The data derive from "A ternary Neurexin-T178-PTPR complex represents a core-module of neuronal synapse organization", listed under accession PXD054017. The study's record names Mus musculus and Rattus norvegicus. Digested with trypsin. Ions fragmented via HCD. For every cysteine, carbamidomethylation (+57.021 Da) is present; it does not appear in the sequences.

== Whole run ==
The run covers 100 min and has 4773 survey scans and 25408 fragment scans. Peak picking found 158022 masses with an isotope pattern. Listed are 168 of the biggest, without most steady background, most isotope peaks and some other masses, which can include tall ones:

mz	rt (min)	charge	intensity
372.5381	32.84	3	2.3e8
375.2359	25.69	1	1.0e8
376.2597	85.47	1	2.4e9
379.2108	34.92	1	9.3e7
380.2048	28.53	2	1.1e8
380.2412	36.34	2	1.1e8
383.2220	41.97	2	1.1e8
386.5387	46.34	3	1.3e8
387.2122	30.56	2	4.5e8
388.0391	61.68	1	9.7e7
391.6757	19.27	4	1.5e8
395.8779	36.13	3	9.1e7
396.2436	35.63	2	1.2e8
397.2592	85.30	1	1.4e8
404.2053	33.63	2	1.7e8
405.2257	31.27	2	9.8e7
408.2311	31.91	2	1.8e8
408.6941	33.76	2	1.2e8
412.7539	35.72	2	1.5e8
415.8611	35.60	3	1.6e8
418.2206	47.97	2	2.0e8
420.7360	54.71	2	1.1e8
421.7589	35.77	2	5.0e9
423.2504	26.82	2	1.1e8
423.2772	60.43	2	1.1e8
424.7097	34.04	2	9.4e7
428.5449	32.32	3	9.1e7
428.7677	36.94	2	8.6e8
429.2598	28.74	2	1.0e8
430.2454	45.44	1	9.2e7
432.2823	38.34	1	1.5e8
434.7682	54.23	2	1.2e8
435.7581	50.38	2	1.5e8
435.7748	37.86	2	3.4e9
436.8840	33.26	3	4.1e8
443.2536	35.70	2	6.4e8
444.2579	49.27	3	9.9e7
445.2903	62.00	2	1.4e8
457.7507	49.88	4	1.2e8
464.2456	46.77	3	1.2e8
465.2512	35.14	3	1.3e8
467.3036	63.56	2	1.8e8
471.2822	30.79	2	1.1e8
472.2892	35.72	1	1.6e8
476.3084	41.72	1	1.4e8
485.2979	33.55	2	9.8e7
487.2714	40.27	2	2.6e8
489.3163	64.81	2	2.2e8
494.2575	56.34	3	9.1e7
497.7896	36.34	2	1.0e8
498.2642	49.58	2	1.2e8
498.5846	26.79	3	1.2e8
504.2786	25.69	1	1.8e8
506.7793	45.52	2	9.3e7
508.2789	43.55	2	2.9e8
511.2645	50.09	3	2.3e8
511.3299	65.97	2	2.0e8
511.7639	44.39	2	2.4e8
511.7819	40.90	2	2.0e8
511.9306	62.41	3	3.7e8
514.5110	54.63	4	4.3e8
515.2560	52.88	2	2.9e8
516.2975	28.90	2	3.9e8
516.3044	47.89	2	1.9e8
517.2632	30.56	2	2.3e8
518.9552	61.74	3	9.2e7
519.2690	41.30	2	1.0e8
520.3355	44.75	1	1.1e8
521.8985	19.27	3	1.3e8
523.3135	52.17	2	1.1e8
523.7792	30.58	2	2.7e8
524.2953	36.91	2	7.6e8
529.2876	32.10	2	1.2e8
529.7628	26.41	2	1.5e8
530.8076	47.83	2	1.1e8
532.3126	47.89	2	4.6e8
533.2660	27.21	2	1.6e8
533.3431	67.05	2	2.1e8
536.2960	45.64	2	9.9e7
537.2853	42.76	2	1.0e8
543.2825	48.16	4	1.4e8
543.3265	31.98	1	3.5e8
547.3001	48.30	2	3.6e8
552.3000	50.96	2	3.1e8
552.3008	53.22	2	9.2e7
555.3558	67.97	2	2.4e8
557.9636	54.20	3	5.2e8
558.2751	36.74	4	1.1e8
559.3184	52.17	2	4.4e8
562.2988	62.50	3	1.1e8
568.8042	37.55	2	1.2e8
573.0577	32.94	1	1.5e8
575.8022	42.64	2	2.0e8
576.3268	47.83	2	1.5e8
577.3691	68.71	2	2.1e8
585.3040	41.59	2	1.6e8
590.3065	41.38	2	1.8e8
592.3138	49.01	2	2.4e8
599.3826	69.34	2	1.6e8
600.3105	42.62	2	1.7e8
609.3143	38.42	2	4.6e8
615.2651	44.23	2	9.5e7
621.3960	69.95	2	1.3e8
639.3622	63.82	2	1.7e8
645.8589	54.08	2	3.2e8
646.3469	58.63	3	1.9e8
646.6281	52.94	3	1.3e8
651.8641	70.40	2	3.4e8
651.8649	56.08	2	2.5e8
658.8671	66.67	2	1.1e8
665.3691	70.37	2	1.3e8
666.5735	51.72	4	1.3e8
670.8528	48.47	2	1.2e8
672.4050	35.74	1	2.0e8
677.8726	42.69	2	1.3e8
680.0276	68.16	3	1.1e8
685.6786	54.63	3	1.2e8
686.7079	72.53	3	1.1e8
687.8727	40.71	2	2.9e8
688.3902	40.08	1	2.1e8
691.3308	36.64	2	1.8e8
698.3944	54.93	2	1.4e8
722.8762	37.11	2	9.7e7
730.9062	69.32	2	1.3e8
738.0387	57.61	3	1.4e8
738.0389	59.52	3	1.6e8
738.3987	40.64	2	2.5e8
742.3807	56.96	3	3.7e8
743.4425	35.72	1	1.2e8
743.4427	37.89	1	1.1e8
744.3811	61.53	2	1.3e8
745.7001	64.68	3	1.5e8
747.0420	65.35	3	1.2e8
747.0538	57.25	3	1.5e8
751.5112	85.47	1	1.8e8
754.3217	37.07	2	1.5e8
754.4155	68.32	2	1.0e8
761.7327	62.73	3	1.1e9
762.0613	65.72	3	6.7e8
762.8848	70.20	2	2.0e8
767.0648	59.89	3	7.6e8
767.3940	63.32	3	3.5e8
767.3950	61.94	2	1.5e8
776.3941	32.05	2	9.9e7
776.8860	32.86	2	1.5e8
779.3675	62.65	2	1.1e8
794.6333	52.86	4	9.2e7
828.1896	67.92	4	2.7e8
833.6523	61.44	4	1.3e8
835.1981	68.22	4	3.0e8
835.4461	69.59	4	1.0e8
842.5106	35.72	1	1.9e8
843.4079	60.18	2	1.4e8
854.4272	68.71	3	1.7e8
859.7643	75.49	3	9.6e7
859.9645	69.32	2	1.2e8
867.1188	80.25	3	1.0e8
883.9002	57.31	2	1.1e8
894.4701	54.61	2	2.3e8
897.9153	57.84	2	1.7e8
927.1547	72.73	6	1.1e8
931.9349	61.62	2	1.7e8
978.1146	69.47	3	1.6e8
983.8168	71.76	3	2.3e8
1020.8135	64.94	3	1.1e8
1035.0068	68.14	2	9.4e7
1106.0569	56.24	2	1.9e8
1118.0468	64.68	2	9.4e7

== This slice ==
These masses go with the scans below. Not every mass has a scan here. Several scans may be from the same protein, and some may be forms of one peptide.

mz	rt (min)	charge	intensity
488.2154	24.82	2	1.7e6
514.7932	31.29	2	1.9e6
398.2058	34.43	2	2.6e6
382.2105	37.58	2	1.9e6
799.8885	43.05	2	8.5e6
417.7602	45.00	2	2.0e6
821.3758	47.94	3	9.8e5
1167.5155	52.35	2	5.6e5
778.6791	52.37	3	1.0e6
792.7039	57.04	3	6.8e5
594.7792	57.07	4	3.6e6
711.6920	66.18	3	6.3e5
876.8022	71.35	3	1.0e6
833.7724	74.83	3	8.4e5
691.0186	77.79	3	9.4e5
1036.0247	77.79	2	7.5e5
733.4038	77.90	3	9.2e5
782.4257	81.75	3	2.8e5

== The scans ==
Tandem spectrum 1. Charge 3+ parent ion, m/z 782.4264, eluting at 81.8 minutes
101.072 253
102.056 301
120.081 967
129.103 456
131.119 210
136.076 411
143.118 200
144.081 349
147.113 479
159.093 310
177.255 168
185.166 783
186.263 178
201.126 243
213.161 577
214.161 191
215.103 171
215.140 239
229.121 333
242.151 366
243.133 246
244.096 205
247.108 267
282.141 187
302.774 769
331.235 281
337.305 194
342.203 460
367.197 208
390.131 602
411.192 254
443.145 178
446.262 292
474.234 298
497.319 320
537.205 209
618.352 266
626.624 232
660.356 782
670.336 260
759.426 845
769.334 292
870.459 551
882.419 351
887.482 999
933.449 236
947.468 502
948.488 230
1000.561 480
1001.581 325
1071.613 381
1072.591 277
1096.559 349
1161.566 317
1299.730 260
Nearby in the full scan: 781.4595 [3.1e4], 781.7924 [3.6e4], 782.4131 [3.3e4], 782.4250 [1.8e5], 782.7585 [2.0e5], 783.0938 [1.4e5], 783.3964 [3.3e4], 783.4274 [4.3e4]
Possible peptides:
1. VLELYEEAVDLALQVDVDLAK	99%
From: Vacuolar protein sorting-associated protein 18 homolog (Vps18, Q8R307, Mus musculus)
Labelled peaks:
mz,ion
147.113,y1 +K
331.235,y3 +LA
446.262,y4 +D
660.356,y6 +DV
759.426,y7 +V
887.482,y8 +Q
1000.561,y9 +L
1071.613,y10 +A
1299.730,y12 +DL
213.161,b2 +VL
342.203,b3 +E
618.352,b5 +LY
947.468,b8 +EEA
1161.566,b10 +VD
129.103,y1-H2O
201.126,y2-NH3
870.459,y8-NH3
185.166,a2
215.103,internal VD
215.140,internal LE-CO
242.151,internal LQ
243.133,internal LE
101.072,immonium Q
102.056,immonium E
136.076,immonium Y

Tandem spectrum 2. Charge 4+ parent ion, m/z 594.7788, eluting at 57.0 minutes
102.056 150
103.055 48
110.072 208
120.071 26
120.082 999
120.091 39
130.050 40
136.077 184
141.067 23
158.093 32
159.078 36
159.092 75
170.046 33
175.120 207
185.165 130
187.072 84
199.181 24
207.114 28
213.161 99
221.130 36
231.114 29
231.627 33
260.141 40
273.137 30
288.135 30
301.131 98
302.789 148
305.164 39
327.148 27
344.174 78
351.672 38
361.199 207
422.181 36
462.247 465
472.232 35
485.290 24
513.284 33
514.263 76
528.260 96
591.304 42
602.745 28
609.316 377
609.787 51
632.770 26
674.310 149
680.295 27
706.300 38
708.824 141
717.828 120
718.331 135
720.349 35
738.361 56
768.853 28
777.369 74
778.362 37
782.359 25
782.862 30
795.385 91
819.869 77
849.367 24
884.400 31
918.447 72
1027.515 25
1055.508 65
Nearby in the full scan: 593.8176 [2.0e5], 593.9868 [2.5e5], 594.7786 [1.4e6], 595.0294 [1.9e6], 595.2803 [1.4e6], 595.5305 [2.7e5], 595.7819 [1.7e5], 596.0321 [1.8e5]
Possible peptides:
1. VLYHYNQHYESFGEFTWR	99%
From: Astrotactin-1 (Astn1, Q61137, Mus musculus)
Labelled peaks:
mz,ion
175.120,y1 +R
361.199,y2 +W
462.247,y3 +T
231.627,y3^2
609.316,y4 +F
305.164,y4^2
738.361,y5 +E
795.385,y6 +G
213.161,b2 +VL
513.284,b4 +YH
918.447,b7 +YNQ
1055.508,b8 +H
528.260,b8^2
609.787,b9^2 +Y
674.310,b10^2 +E
717.828,b11^2 +S
819.869,b13^2 +FG
884.400,b14^2 +E
158.093,y1-NH3
344.174,y2-NH3
591.304,y4-H2O
720.349,y5-H2O
777.369,y6-H2O
778.362,y6-NH3
708.824,b11-H2O^2
782.359,b12-H2O^2
185.165,a2
485.290,a4
1027.515,a8
159.078,internal GE-CO
187.072,internal GE
260.141,internal TW-CO
273.137,internal YH-CO
288.135,internal TW
301.131,internal YH
102.056,immonium E
110.072,immonium H
120.082,immonium F
136.077,immonium Y
159.092,immonium W
718.331,b11^2 iso1
782.862,b12-H2O^2 iso1

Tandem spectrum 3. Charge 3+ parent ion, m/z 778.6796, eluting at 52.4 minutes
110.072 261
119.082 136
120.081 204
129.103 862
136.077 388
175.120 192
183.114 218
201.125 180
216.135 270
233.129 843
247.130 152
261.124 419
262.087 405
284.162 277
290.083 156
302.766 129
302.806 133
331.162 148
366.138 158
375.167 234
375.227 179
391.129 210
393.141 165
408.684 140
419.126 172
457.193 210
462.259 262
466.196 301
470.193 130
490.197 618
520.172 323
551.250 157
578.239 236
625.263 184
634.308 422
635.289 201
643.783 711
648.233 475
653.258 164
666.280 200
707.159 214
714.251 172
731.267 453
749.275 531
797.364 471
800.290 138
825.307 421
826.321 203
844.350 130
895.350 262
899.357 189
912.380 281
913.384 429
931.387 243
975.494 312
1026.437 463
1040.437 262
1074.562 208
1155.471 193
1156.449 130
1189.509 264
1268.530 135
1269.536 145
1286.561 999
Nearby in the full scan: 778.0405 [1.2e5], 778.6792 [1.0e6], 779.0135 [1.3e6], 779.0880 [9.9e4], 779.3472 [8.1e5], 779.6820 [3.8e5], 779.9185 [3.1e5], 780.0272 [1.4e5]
Possible peptides:
1. TCEEQTLSVPYNDYGDSKDI	99%
From: Astrotactin-1 (Astn1, Q61137, Mus musculus)
Labelled peaks:
mz,ion
247.130,y2 +DI
375.227,y3 +K
462.259,y4 +S
634.308,y6 +GD
797.364,y7 +Y
1026.437,y9 +ND
1189.509,y10 +Y
1286.561,y11 +P
643.783,y11^2
262.087,b2 +TC
391.129,b3 +E
520.172,b4 +E
648.233,b5 +Q
749.275,b6 +T
1268.530,y11-H2O
1269.536,y11-NH3
731.267,b6-H2O
844.350,b7-H2O
931.387,b8-H2O
183.114,internal LS-H2O
201.125,internal LS
216.135,internal SK
233.129,internal PY-CO
261.124,internal PY
284.162,internal SVP
290.083,internal CE
331.162,internal DSK
375.167,internal PYN
393.141,internal YND
419.126,internal CEE
490.197,internal PYND
653.258,internal PYNDY
136.077,immonium Y

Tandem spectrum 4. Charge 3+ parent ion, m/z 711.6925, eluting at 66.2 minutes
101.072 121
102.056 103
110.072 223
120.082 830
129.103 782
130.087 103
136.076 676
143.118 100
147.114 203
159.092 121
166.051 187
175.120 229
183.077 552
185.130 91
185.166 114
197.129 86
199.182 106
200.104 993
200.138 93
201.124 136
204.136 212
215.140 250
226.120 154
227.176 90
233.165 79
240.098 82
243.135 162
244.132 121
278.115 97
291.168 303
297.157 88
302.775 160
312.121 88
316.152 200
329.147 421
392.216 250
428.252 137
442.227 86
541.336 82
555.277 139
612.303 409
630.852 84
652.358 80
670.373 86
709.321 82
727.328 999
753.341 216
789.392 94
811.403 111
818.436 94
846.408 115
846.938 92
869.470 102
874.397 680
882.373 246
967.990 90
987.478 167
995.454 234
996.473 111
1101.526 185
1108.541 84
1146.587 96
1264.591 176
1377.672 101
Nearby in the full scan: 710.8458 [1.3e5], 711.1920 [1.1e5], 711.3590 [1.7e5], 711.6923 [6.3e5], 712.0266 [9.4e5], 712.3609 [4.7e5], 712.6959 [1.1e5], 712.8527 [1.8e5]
Possible peptides:
1. AQEIADKIYNLFN(deam)GYTSGK	99%
From: Astrotactin-1 (Astn1, Q61137, Mus musculus)
Labelled peaks:
mz,ion
147.114,y1 +K
204.136,y2 +G
291.168,y3 +S
392.216,y4 +T
555.277,y5 +Y
612.303,y6 +G
727.328,y7 +N(deam)
874.397,y8 +F
987.478,y9 +L
1101.526,y10 +N
1264.591,y11 +Y
1377.672,y12 +I
200.104,b2 +AQ
329.147,b3 +E
442.227,b4 +I
869.470,b8
1146.587,b10 +YN
129.103,y1-H2O
130.087,y1-NH3
709.321,y7-H2O
183.077,b2-NH3
312.121,b3-NH3
185.130,internal IA
215.140,internal EI-CO
243.135,internal EI
244.132,internal DK
278.115,internal YN
428.252,internal IADK
101.072,immonium Q
102.056,immonium E
120.082,immonium F
136.076,immonium Y

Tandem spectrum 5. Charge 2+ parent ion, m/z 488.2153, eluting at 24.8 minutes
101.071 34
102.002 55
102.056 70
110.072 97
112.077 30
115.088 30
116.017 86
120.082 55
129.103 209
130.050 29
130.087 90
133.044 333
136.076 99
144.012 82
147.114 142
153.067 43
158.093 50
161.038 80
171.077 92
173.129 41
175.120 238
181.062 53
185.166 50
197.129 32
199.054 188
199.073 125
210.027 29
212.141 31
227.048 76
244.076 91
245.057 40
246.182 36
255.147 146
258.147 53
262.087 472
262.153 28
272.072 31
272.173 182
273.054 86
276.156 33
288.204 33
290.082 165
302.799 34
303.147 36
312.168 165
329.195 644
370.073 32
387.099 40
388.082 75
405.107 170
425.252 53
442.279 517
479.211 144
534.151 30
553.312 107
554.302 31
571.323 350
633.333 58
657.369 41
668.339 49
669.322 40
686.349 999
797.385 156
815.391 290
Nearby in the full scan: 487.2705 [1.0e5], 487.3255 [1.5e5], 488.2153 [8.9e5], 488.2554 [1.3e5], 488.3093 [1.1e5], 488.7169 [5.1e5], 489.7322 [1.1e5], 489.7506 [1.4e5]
Possible peptides:
1. CEDELGPR	99%
From: Astrotactin-1 (Astn1, Q61137, Mus musculus)
Labelled peaks:
mz,ion
175.120,y1 +R
272.173,y2 +P
329.195,y3 +G
442.279,y4 +L
571.323,y5 +E
686.349,y6 +D
815.391,y7 +E
290.082,b2 +CE
405.107,b3 +D
534.151,b4 +E
158.093,y1-NH3
255.147,y2-NH3
312.168,y3-NH3
425.252,y4-NH3
553.312,y5-H2O
668.339,y6-H2O
669.322,y6-NH3
797.385,y7-H2O
272.072,b2-H2O
387.099,b3-H2O
133.044,a1
262.087,a2
479.211,parent-H2O^2
102.056,immonium E

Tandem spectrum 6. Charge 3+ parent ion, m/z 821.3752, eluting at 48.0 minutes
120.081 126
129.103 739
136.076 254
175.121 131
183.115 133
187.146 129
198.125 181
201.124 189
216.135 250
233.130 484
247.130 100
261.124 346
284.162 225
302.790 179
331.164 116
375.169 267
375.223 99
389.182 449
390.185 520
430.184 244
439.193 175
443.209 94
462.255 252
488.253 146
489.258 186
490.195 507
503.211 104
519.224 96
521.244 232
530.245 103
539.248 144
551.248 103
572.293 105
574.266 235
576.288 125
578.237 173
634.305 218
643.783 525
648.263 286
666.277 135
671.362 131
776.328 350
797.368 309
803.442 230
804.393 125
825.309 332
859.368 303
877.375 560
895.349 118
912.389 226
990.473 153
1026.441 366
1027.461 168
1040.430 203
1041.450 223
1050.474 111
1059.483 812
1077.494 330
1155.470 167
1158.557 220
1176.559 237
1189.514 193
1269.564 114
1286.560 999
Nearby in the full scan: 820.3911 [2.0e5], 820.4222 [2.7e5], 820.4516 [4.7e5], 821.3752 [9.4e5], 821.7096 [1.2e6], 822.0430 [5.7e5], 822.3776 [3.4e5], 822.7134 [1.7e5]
Relative to scan 3, this peptide measures about 128.09 Da heavier. Recurring here: scan 3's y3, y4, y6, y7, y9, y10, y11 and y11^2. Moved by the same mass: scan 3's b3 to 519.224 (b4 here), b4 to 648.263 (b5 here), b5 to 776.328 (b6 here), b6 to 877.375 (b7 here).
Possible peptides:
1. KTCEEQTLSVPYNDYGDSKDI	99%
From: Astrotactin-1 (Astn1, Q61137, Mus musculus)
Labelled peaks:
mz,ion
247.130,y2 +DI
375.223,y3 +K
462.255,y4 +S
634.305,y6 +GD
797.368,y7 +Y
912.389,y8 +D
1026.441,y9 +N
1189.514,y10 +Y
1286.560,y11 +P
643.783,y11^2
390.185,b3 +KTC
519.224,b4 +E
648.263,b5 +E
776.328,b6 +Q
877.375,b7 +T
439.193,b7^2
990.473,b8 +L
1077.494,b9 +S
539.248,b9^2
1176.559,b10 +V
859.368,b7-H2O
430.184,b7-H2O^2
1059.483,b9-H2O
530.245,b9-H2O^2
1158.557,b10-H2O
183.115,internal LS-H2O
198.125,internal SK-H2O
201.124,internal LS
216.135,internal SK
233.130,internal PY-CO
261.124,internal PY
284.162,internal SVP
331.164,internal DSK
375.169,internal PYN
490.195,internal PYND
136.076,immonium Y

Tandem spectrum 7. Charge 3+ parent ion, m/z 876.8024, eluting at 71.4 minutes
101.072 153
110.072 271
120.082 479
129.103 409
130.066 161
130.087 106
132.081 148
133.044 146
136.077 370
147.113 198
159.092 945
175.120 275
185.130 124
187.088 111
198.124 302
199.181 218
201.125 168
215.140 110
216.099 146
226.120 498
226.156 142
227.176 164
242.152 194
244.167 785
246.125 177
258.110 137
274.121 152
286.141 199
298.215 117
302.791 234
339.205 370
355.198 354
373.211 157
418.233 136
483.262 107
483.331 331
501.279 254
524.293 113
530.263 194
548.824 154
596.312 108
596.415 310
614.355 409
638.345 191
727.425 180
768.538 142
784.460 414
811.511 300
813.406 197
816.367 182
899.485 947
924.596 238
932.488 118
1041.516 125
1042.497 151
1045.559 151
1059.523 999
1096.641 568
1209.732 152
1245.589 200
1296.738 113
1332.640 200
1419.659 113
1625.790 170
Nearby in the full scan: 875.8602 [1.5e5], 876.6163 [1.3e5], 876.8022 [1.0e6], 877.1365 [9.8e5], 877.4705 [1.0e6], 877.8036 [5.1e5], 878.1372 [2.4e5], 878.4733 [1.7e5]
Possible peptides:
1. KAGLILSQLGDLSSWCN(deam)GLLQEPK	99%
From: Astrotactin-1 (Astn1, Q61137, Mus musculus)
Labelled peaks:
mz,ion
147.113,y1 +K
244.167,y2 +P
373.211,y3 +E
614.355,y5 +LQ
727.425,y6 +L
784.460,y7 +G
899.485,y8 +N(deam)
1059.523,y9 +C
530.263,y9^2
1245.589,y10 +W
1332.640,y11 +S
1419.659,y12 +S
483.331,b5
596.415,b6 +L
811.511,b8 +SQ
924.596,b9 +L
1096.641,b11 +GD
548.824,b11^2
1209.732,b12 +L
1296.738,b13 +S
129.103,y1-H2O
130.087,y1-NH3
226.156,y2-H2O
355.198,y3-H2O
483.262,y4-H2O
1041.516,y9-H2O
1042.497,y9-NH3
199.181,internal LI-CO
201.125,internal LS
216.099,internal SQ
227.176,internal LI
242.152,internal QL
246.125,internal SW-CO
258.110,internal QE
274.121,internal SW
286.141,internal LGD
101.072,immonium Q
133.044,immonium C(cam)
159.092,immonium W

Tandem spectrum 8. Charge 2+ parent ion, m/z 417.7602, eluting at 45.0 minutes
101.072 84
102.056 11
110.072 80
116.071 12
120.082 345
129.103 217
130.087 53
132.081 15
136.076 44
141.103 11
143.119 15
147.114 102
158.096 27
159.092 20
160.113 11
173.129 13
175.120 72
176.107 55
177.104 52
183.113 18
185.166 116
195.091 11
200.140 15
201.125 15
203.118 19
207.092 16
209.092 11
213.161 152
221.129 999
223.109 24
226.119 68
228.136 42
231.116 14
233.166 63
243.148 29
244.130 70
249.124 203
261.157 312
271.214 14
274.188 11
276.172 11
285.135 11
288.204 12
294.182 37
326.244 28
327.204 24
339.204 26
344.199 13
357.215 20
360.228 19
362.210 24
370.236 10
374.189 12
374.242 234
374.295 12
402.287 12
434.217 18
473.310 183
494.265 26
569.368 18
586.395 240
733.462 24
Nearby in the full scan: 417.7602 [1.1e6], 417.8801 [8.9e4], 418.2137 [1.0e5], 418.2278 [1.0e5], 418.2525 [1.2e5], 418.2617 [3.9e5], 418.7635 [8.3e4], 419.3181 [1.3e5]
Possible peptides:
1. TFIVLNK	99%
From: Sodium channel protein type 2 subunit alpha (Scn2a, B1AWN6, Mus musculus) (or a close relative)
Labelled peaks:
mz,ion
147.114,y1 +K
261.157,y2 +N
374.242,y3 +L
473.310,y4 +V
586.395,y5 +I
733.462,y6 +F
249.124,b2 +TF
362.210,b3 +I
129.103,y1-H2O
130.087,y1-NH3
243.148,y2-H2O
244.130,y2-NH3
357.215,y3-NH3
569.368,y5-NH3
231.116,b2-H2O
344.199,b3-H2O
221.129,a2
185.166,internal IV-CO
200.140,internal LN-CO
213.161,internal IV
228.136,internal LN
326.244,internal IVL
327.204,internal VLN
360.228,internal FIV
120.082,immonium F

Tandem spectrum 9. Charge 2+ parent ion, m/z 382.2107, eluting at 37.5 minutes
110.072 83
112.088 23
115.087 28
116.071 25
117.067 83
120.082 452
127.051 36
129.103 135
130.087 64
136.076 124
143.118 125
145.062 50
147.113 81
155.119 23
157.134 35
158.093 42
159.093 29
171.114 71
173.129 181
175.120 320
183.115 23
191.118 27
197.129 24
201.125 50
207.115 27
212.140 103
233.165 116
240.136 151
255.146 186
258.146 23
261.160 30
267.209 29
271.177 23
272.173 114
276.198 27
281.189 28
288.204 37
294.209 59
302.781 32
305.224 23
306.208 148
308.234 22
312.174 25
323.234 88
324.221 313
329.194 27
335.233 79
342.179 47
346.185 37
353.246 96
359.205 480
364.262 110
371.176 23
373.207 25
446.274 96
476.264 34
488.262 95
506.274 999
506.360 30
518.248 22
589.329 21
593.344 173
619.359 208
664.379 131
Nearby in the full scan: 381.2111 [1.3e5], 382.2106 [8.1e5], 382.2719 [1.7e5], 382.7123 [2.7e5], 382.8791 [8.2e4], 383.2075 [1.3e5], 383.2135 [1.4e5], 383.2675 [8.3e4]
Possible peptides:
1. GSLFSPR	95%
From: Sodium channel protein type 2 subunit alpha (Scn2a, B1AWN6, Mus musculus) (or a close relative)
Labelled peaks:
mz,ion
175.120,y1 +R
272.173,y2 +P
359.205,y3 +S
506.274,y4 +F
619.359,y5 +L
145.062,b2 +GS
258.146,b3 +L
158.093,y1-NH3
255.146,y2-NH3
342.179,y3-NH3
488.262,y4-H2O
127.051,b2-H2O
240.136,b3-H2O
117.067,a2
373.207,parent-H2O^2
173.129,internal SL-CO
183.115,internal SL-H2O
201.125,internal SL
233.165,internal LF-CO
261.160,internal LF
112.088,immonium R-NH3
120.082,immonium F

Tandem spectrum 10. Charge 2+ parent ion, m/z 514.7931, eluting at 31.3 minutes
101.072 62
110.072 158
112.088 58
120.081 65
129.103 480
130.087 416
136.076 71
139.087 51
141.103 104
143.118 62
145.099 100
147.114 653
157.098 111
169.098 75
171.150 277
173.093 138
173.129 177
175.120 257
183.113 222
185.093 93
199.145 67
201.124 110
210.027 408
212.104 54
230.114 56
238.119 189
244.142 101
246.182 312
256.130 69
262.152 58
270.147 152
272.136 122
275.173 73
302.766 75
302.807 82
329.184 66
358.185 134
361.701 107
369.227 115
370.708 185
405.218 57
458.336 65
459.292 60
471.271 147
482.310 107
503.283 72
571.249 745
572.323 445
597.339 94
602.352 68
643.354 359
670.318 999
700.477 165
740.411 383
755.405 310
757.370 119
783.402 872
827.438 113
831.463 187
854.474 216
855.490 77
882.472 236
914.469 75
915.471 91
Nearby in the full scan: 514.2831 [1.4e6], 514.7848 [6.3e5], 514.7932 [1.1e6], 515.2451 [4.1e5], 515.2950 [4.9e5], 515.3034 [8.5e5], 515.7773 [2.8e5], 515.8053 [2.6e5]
Possible peptides:
1. (fo)-SRPSDVIVK	50%
2. S(fo)RPSDVIVK	15%
3. SRPS(fo)DVIVK	10%
From: Astrotactin-1 (Astn1, Q61137, Mus musculus), if the peptide is right
Labelled peaks for the first candidate:
mz,ion
147.114,y1 +K
246.182,y2 +V
458.336,y4 +VI
272.136,b2 +(fo)-SR
571.249,b5 +PSD
670.318,b6 +V
783.402,b7 +I
882.472,b8 +V
129.103,y1-H2O
130.087,y1-NH3
244.142,a2
755.405,a7
854.474,a8
157.098,internal PS-CO
185.093,internal PS
112.088,immonium R-NH3

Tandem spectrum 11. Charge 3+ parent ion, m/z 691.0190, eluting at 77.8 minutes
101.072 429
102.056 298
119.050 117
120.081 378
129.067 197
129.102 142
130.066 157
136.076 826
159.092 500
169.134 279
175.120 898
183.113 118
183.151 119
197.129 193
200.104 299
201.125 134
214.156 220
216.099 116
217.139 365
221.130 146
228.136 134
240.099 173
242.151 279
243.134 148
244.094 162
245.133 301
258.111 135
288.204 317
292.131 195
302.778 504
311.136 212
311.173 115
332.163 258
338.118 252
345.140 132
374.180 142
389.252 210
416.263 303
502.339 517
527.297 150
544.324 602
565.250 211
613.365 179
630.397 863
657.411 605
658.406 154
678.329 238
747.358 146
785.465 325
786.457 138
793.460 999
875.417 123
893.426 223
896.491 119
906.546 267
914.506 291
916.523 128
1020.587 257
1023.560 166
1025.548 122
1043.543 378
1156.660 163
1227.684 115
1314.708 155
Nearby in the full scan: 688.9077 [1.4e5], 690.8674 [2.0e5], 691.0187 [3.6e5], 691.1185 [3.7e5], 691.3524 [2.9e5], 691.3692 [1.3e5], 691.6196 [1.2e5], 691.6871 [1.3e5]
Possible peptides:
1. LMTQDFWENLYQLTLR	99%
From: Sodium channel protein type 2 subunit alpha (Scn2a, B1AWN6, Mus musculus) (or a close relative)
Labelled peaks:
mz,ion
175.120,y1 +R
288.204,y2 +L
389.252,y3 +T
502.339,y4 +L
630.397,y5 +Q
793.460,y6 +Y
906.546,y7 +L
1020.587,y8 +N
245.133,b2 +LM
613.365,y5-NH3
217.139,a2
345.140,internal TQD
101.072,immonium Q
102.056,immonium E
120.081,immonium F
136.076,immonium Y
159.092,immonium W

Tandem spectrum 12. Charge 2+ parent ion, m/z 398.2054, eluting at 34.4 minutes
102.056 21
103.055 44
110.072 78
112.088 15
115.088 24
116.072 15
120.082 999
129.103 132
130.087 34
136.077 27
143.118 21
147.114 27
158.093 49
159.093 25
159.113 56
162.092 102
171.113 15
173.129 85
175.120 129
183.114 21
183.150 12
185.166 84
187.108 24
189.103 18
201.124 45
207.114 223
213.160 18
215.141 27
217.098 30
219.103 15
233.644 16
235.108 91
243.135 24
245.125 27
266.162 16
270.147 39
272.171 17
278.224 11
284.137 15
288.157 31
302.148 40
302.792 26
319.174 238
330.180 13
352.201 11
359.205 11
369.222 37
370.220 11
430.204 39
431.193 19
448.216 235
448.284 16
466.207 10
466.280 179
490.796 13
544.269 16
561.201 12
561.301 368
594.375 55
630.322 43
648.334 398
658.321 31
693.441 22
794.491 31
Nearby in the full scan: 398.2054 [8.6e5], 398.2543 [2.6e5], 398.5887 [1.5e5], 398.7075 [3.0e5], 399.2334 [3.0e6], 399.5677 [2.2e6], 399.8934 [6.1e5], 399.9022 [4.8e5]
Possible peptides:
1. FSLEGSR	99%
From: Sodium channel protein type 2 subunit alpha (Scn2a, B1AWN6, Mus musculus)
Labelled peaks:
mz,ion
175.120,y1 +R
319.174,y3 +GS
448.216,y4 +E
561.301,y5 +L
648.334,y6 +S
235.108,b2 +FS
158.093,y1-NH3
245.125,y2-NH3
302.148,y3-NH3
430.204,y4-H2O
431.193,y4-NH3
544.269,y5-NH3
630.322,y6-H2O
217.098,b2-H2O
330.180,b3-H2O
207.114,a2
173.129,internal SL-CO
183.114,internal SL-H2O
201.124,internal SL
215.141,internal LE-CO
243.135,internal LE
102.056,immonium E
112.088,immonium R-NH3
120.082,immonium F
Probably mixed in: VISVTVKPPPR, charge 3, m/z 398.25; its peaks: b2 213.160, y2 272.171, y4 466.280, y5 594.375, y6 693.441, y7 794.491

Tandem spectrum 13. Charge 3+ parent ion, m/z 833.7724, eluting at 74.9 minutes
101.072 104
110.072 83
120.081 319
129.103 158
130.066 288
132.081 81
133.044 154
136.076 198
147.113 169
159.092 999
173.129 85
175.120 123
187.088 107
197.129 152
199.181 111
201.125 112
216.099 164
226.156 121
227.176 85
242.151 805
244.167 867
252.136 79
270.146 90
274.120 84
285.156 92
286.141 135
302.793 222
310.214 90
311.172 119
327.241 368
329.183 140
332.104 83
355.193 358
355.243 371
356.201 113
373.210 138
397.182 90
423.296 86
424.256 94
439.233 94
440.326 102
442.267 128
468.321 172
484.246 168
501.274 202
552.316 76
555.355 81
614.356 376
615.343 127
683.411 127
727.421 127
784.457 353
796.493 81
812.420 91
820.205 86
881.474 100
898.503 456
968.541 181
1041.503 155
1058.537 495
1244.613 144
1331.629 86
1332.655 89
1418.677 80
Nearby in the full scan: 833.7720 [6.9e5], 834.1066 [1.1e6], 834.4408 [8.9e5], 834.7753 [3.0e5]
Compared with scan 7, the neutral mass is about 129.09 Da lighter. Shared peaks include scan 7's y1, y2, y3, y5 and y7.
Possible peptides:
1. AGLILSQLGDLSSWCNGLLQEPK	99%
From: Astrotactin-1 (Astn1, Q61137, Mus musculus)
Labelled peaks:
mz,ion
147.113,y1 +K
244.167,y2 +P
373.210,y3 +E
501.274,y4 +Q
614.356,y5 +L
784.457,y7 +GL
898.503,y8 +N
1058.537,y9 +C
1244.613,y10 +W
1331.629,y11 +S
1418.677,y12 +S
242.151,b3 +AGL
468.321,b5 +IL
555.355,b6 +S
683.411,b7 +Q
796.493,b8 +L
968.541,b10 +GD
129.103,y1-H2O
226.156,y2-H2O
484.246,y4-NH3
881.474,y8-NH3
1041.503,y9-NH3
101.072,a2
440.326,a5
173.129,internal LS-CO
199.181,internal LI-CO
201.125,internal LS
216.099,internal SQ
227.176,internal LI
274.120,internal SW
285.156,internal NGL
286.141,internal LGD
311.172,internal LSQ-H2O
329.183,internal LSQ
332.104,internal CNG
442.267,internal ILSQ
133.044,immonium C(cam)
159.092,immonium W

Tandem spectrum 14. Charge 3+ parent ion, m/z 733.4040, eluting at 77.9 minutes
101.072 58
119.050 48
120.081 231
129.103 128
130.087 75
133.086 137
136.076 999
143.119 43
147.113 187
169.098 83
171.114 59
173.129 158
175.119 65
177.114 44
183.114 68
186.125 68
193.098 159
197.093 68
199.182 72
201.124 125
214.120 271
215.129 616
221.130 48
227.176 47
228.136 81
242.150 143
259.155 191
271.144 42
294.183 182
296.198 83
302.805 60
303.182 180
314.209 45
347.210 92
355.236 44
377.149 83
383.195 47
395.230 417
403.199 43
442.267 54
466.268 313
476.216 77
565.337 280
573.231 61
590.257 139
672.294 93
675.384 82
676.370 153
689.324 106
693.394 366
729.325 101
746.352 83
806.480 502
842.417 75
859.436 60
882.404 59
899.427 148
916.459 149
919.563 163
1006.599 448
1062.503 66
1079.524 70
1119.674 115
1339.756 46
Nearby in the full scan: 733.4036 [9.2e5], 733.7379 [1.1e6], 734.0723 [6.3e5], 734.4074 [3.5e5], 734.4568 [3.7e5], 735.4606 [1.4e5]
Possible peptides:
1. VNFDNVGLGYLSLLQVATFK	99%
From: Sodium channel protein type 2 subunit alpha (Scn2a, B1AWN6, Mus musculus) (or a close relative)
Labelled peaks:
mz,ion
147.113,y1 +K
294.183,y2 +F
395.230,y3 +T
466.268,y4 +A
565.337,y5 +V
693.394,y6 +Q
806.480,y7 +L
919.563,y8 +L
1006.599,y9 +S
1119.674,y10 +L
1339.756,y12 +GY
214.120,b2 +VN
476.216,b4 +FD
590.257,b5 +N
689.324,b6 +V
746.352,b7 +G
859.436,b8 +L
916.459,b9 +G
1079.524,b10 +Y
129.103,y1-H2O
130.087,y1-NH3
675.384,y6-H2O
676.370,y6-NH3
197.093,b2-NH3
573.231,b5-NH3
729.325,b7-NH3
842.417,b8-NH3
899.427,b9-NH3
1062.503,b10-NH3
186.125,a2
143.119,internal GL-CO
171.114,internal GL
173.129,internal LS-CO
183.114,internal LS-H2O
199.182,internal LL-CO
201.124,internal LS
227.176,internal LL
228.136,internal QV
242.150,internal LQ
271.144,internal NVG
296.198,internal LSL-H2O
314.209,internal LSL
355.236,internal LLQ
377.149,internal NFD
442.267,internal SLLQ
101.072,immonium Q
120.081,immonium F
136.076,immonium Y

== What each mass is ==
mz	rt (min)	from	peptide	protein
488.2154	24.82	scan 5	CEDELGPR	Astn1
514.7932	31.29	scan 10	(fo)-SRPSDVIVK (only a guess)	Astn1, if the peptide is right
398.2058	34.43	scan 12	FSLEGSR	Scn2a
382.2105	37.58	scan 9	GSLFSPR	Scn2a (or a close relative)
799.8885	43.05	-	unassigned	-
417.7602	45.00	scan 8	TFIVLNK	Scn2a (or a close relative)
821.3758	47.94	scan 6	KTCEEQTLSVPYNDYGDSKDI	Astn1
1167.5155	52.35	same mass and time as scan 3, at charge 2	TCEEQTLSVPYNDYGDSKDI	Astn1
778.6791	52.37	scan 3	TCEEQTLSVPYNDYGDSKDI	Astn1
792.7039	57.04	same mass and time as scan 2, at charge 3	VLYHYNQHYESFGEFTWR	Astn1
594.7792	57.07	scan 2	VLYHYNQHYESFGEFTWR	Astn1
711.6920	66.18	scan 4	AQEIADKIYNLFN(deam)GYTSGK	Astn1
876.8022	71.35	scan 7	KAGLILSQLGDLSSWCN(deam)GLLQEPK	Astn1
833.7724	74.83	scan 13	AGLILSQLGDLSSWCNGLLQEPK	Astn1
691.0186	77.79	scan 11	LMTQDFWENLYQLTLR	Scn2a (or a close relative)
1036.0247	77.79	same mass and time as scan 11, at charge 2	LMTQDFWENLYQLTLR	Scn2a (or a close relative)
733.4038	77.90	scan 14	VNFDNVGLGYLSLLQVATFK	Scn2a (or a close relative)
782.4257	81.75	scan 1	VLELYEEAVDLALQVDVDLAK	Vps18

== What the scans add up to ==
- Scans 2, 3, 4, 5, 6, 7 and 13: 7 peptides of Astrotactin-1 (Astn1, Q61137, Mus musculus). These scans cover residues 1161-1179, 1199-1248 and 1282-1302 of its 1302 residues. Scan 10 may belong here too.
- Scans 8, 9, 11, 12 and 14: 5 peptides of Sodium channel protein type 2 subunit alpha (Scn2a, B1AWN6, Mus musculus). These scans cover residues 90-96, 380-395, 539-545, 564-570 and 1404-1423 of its 2006 residues. 4 of the peptides could also come from a close relative.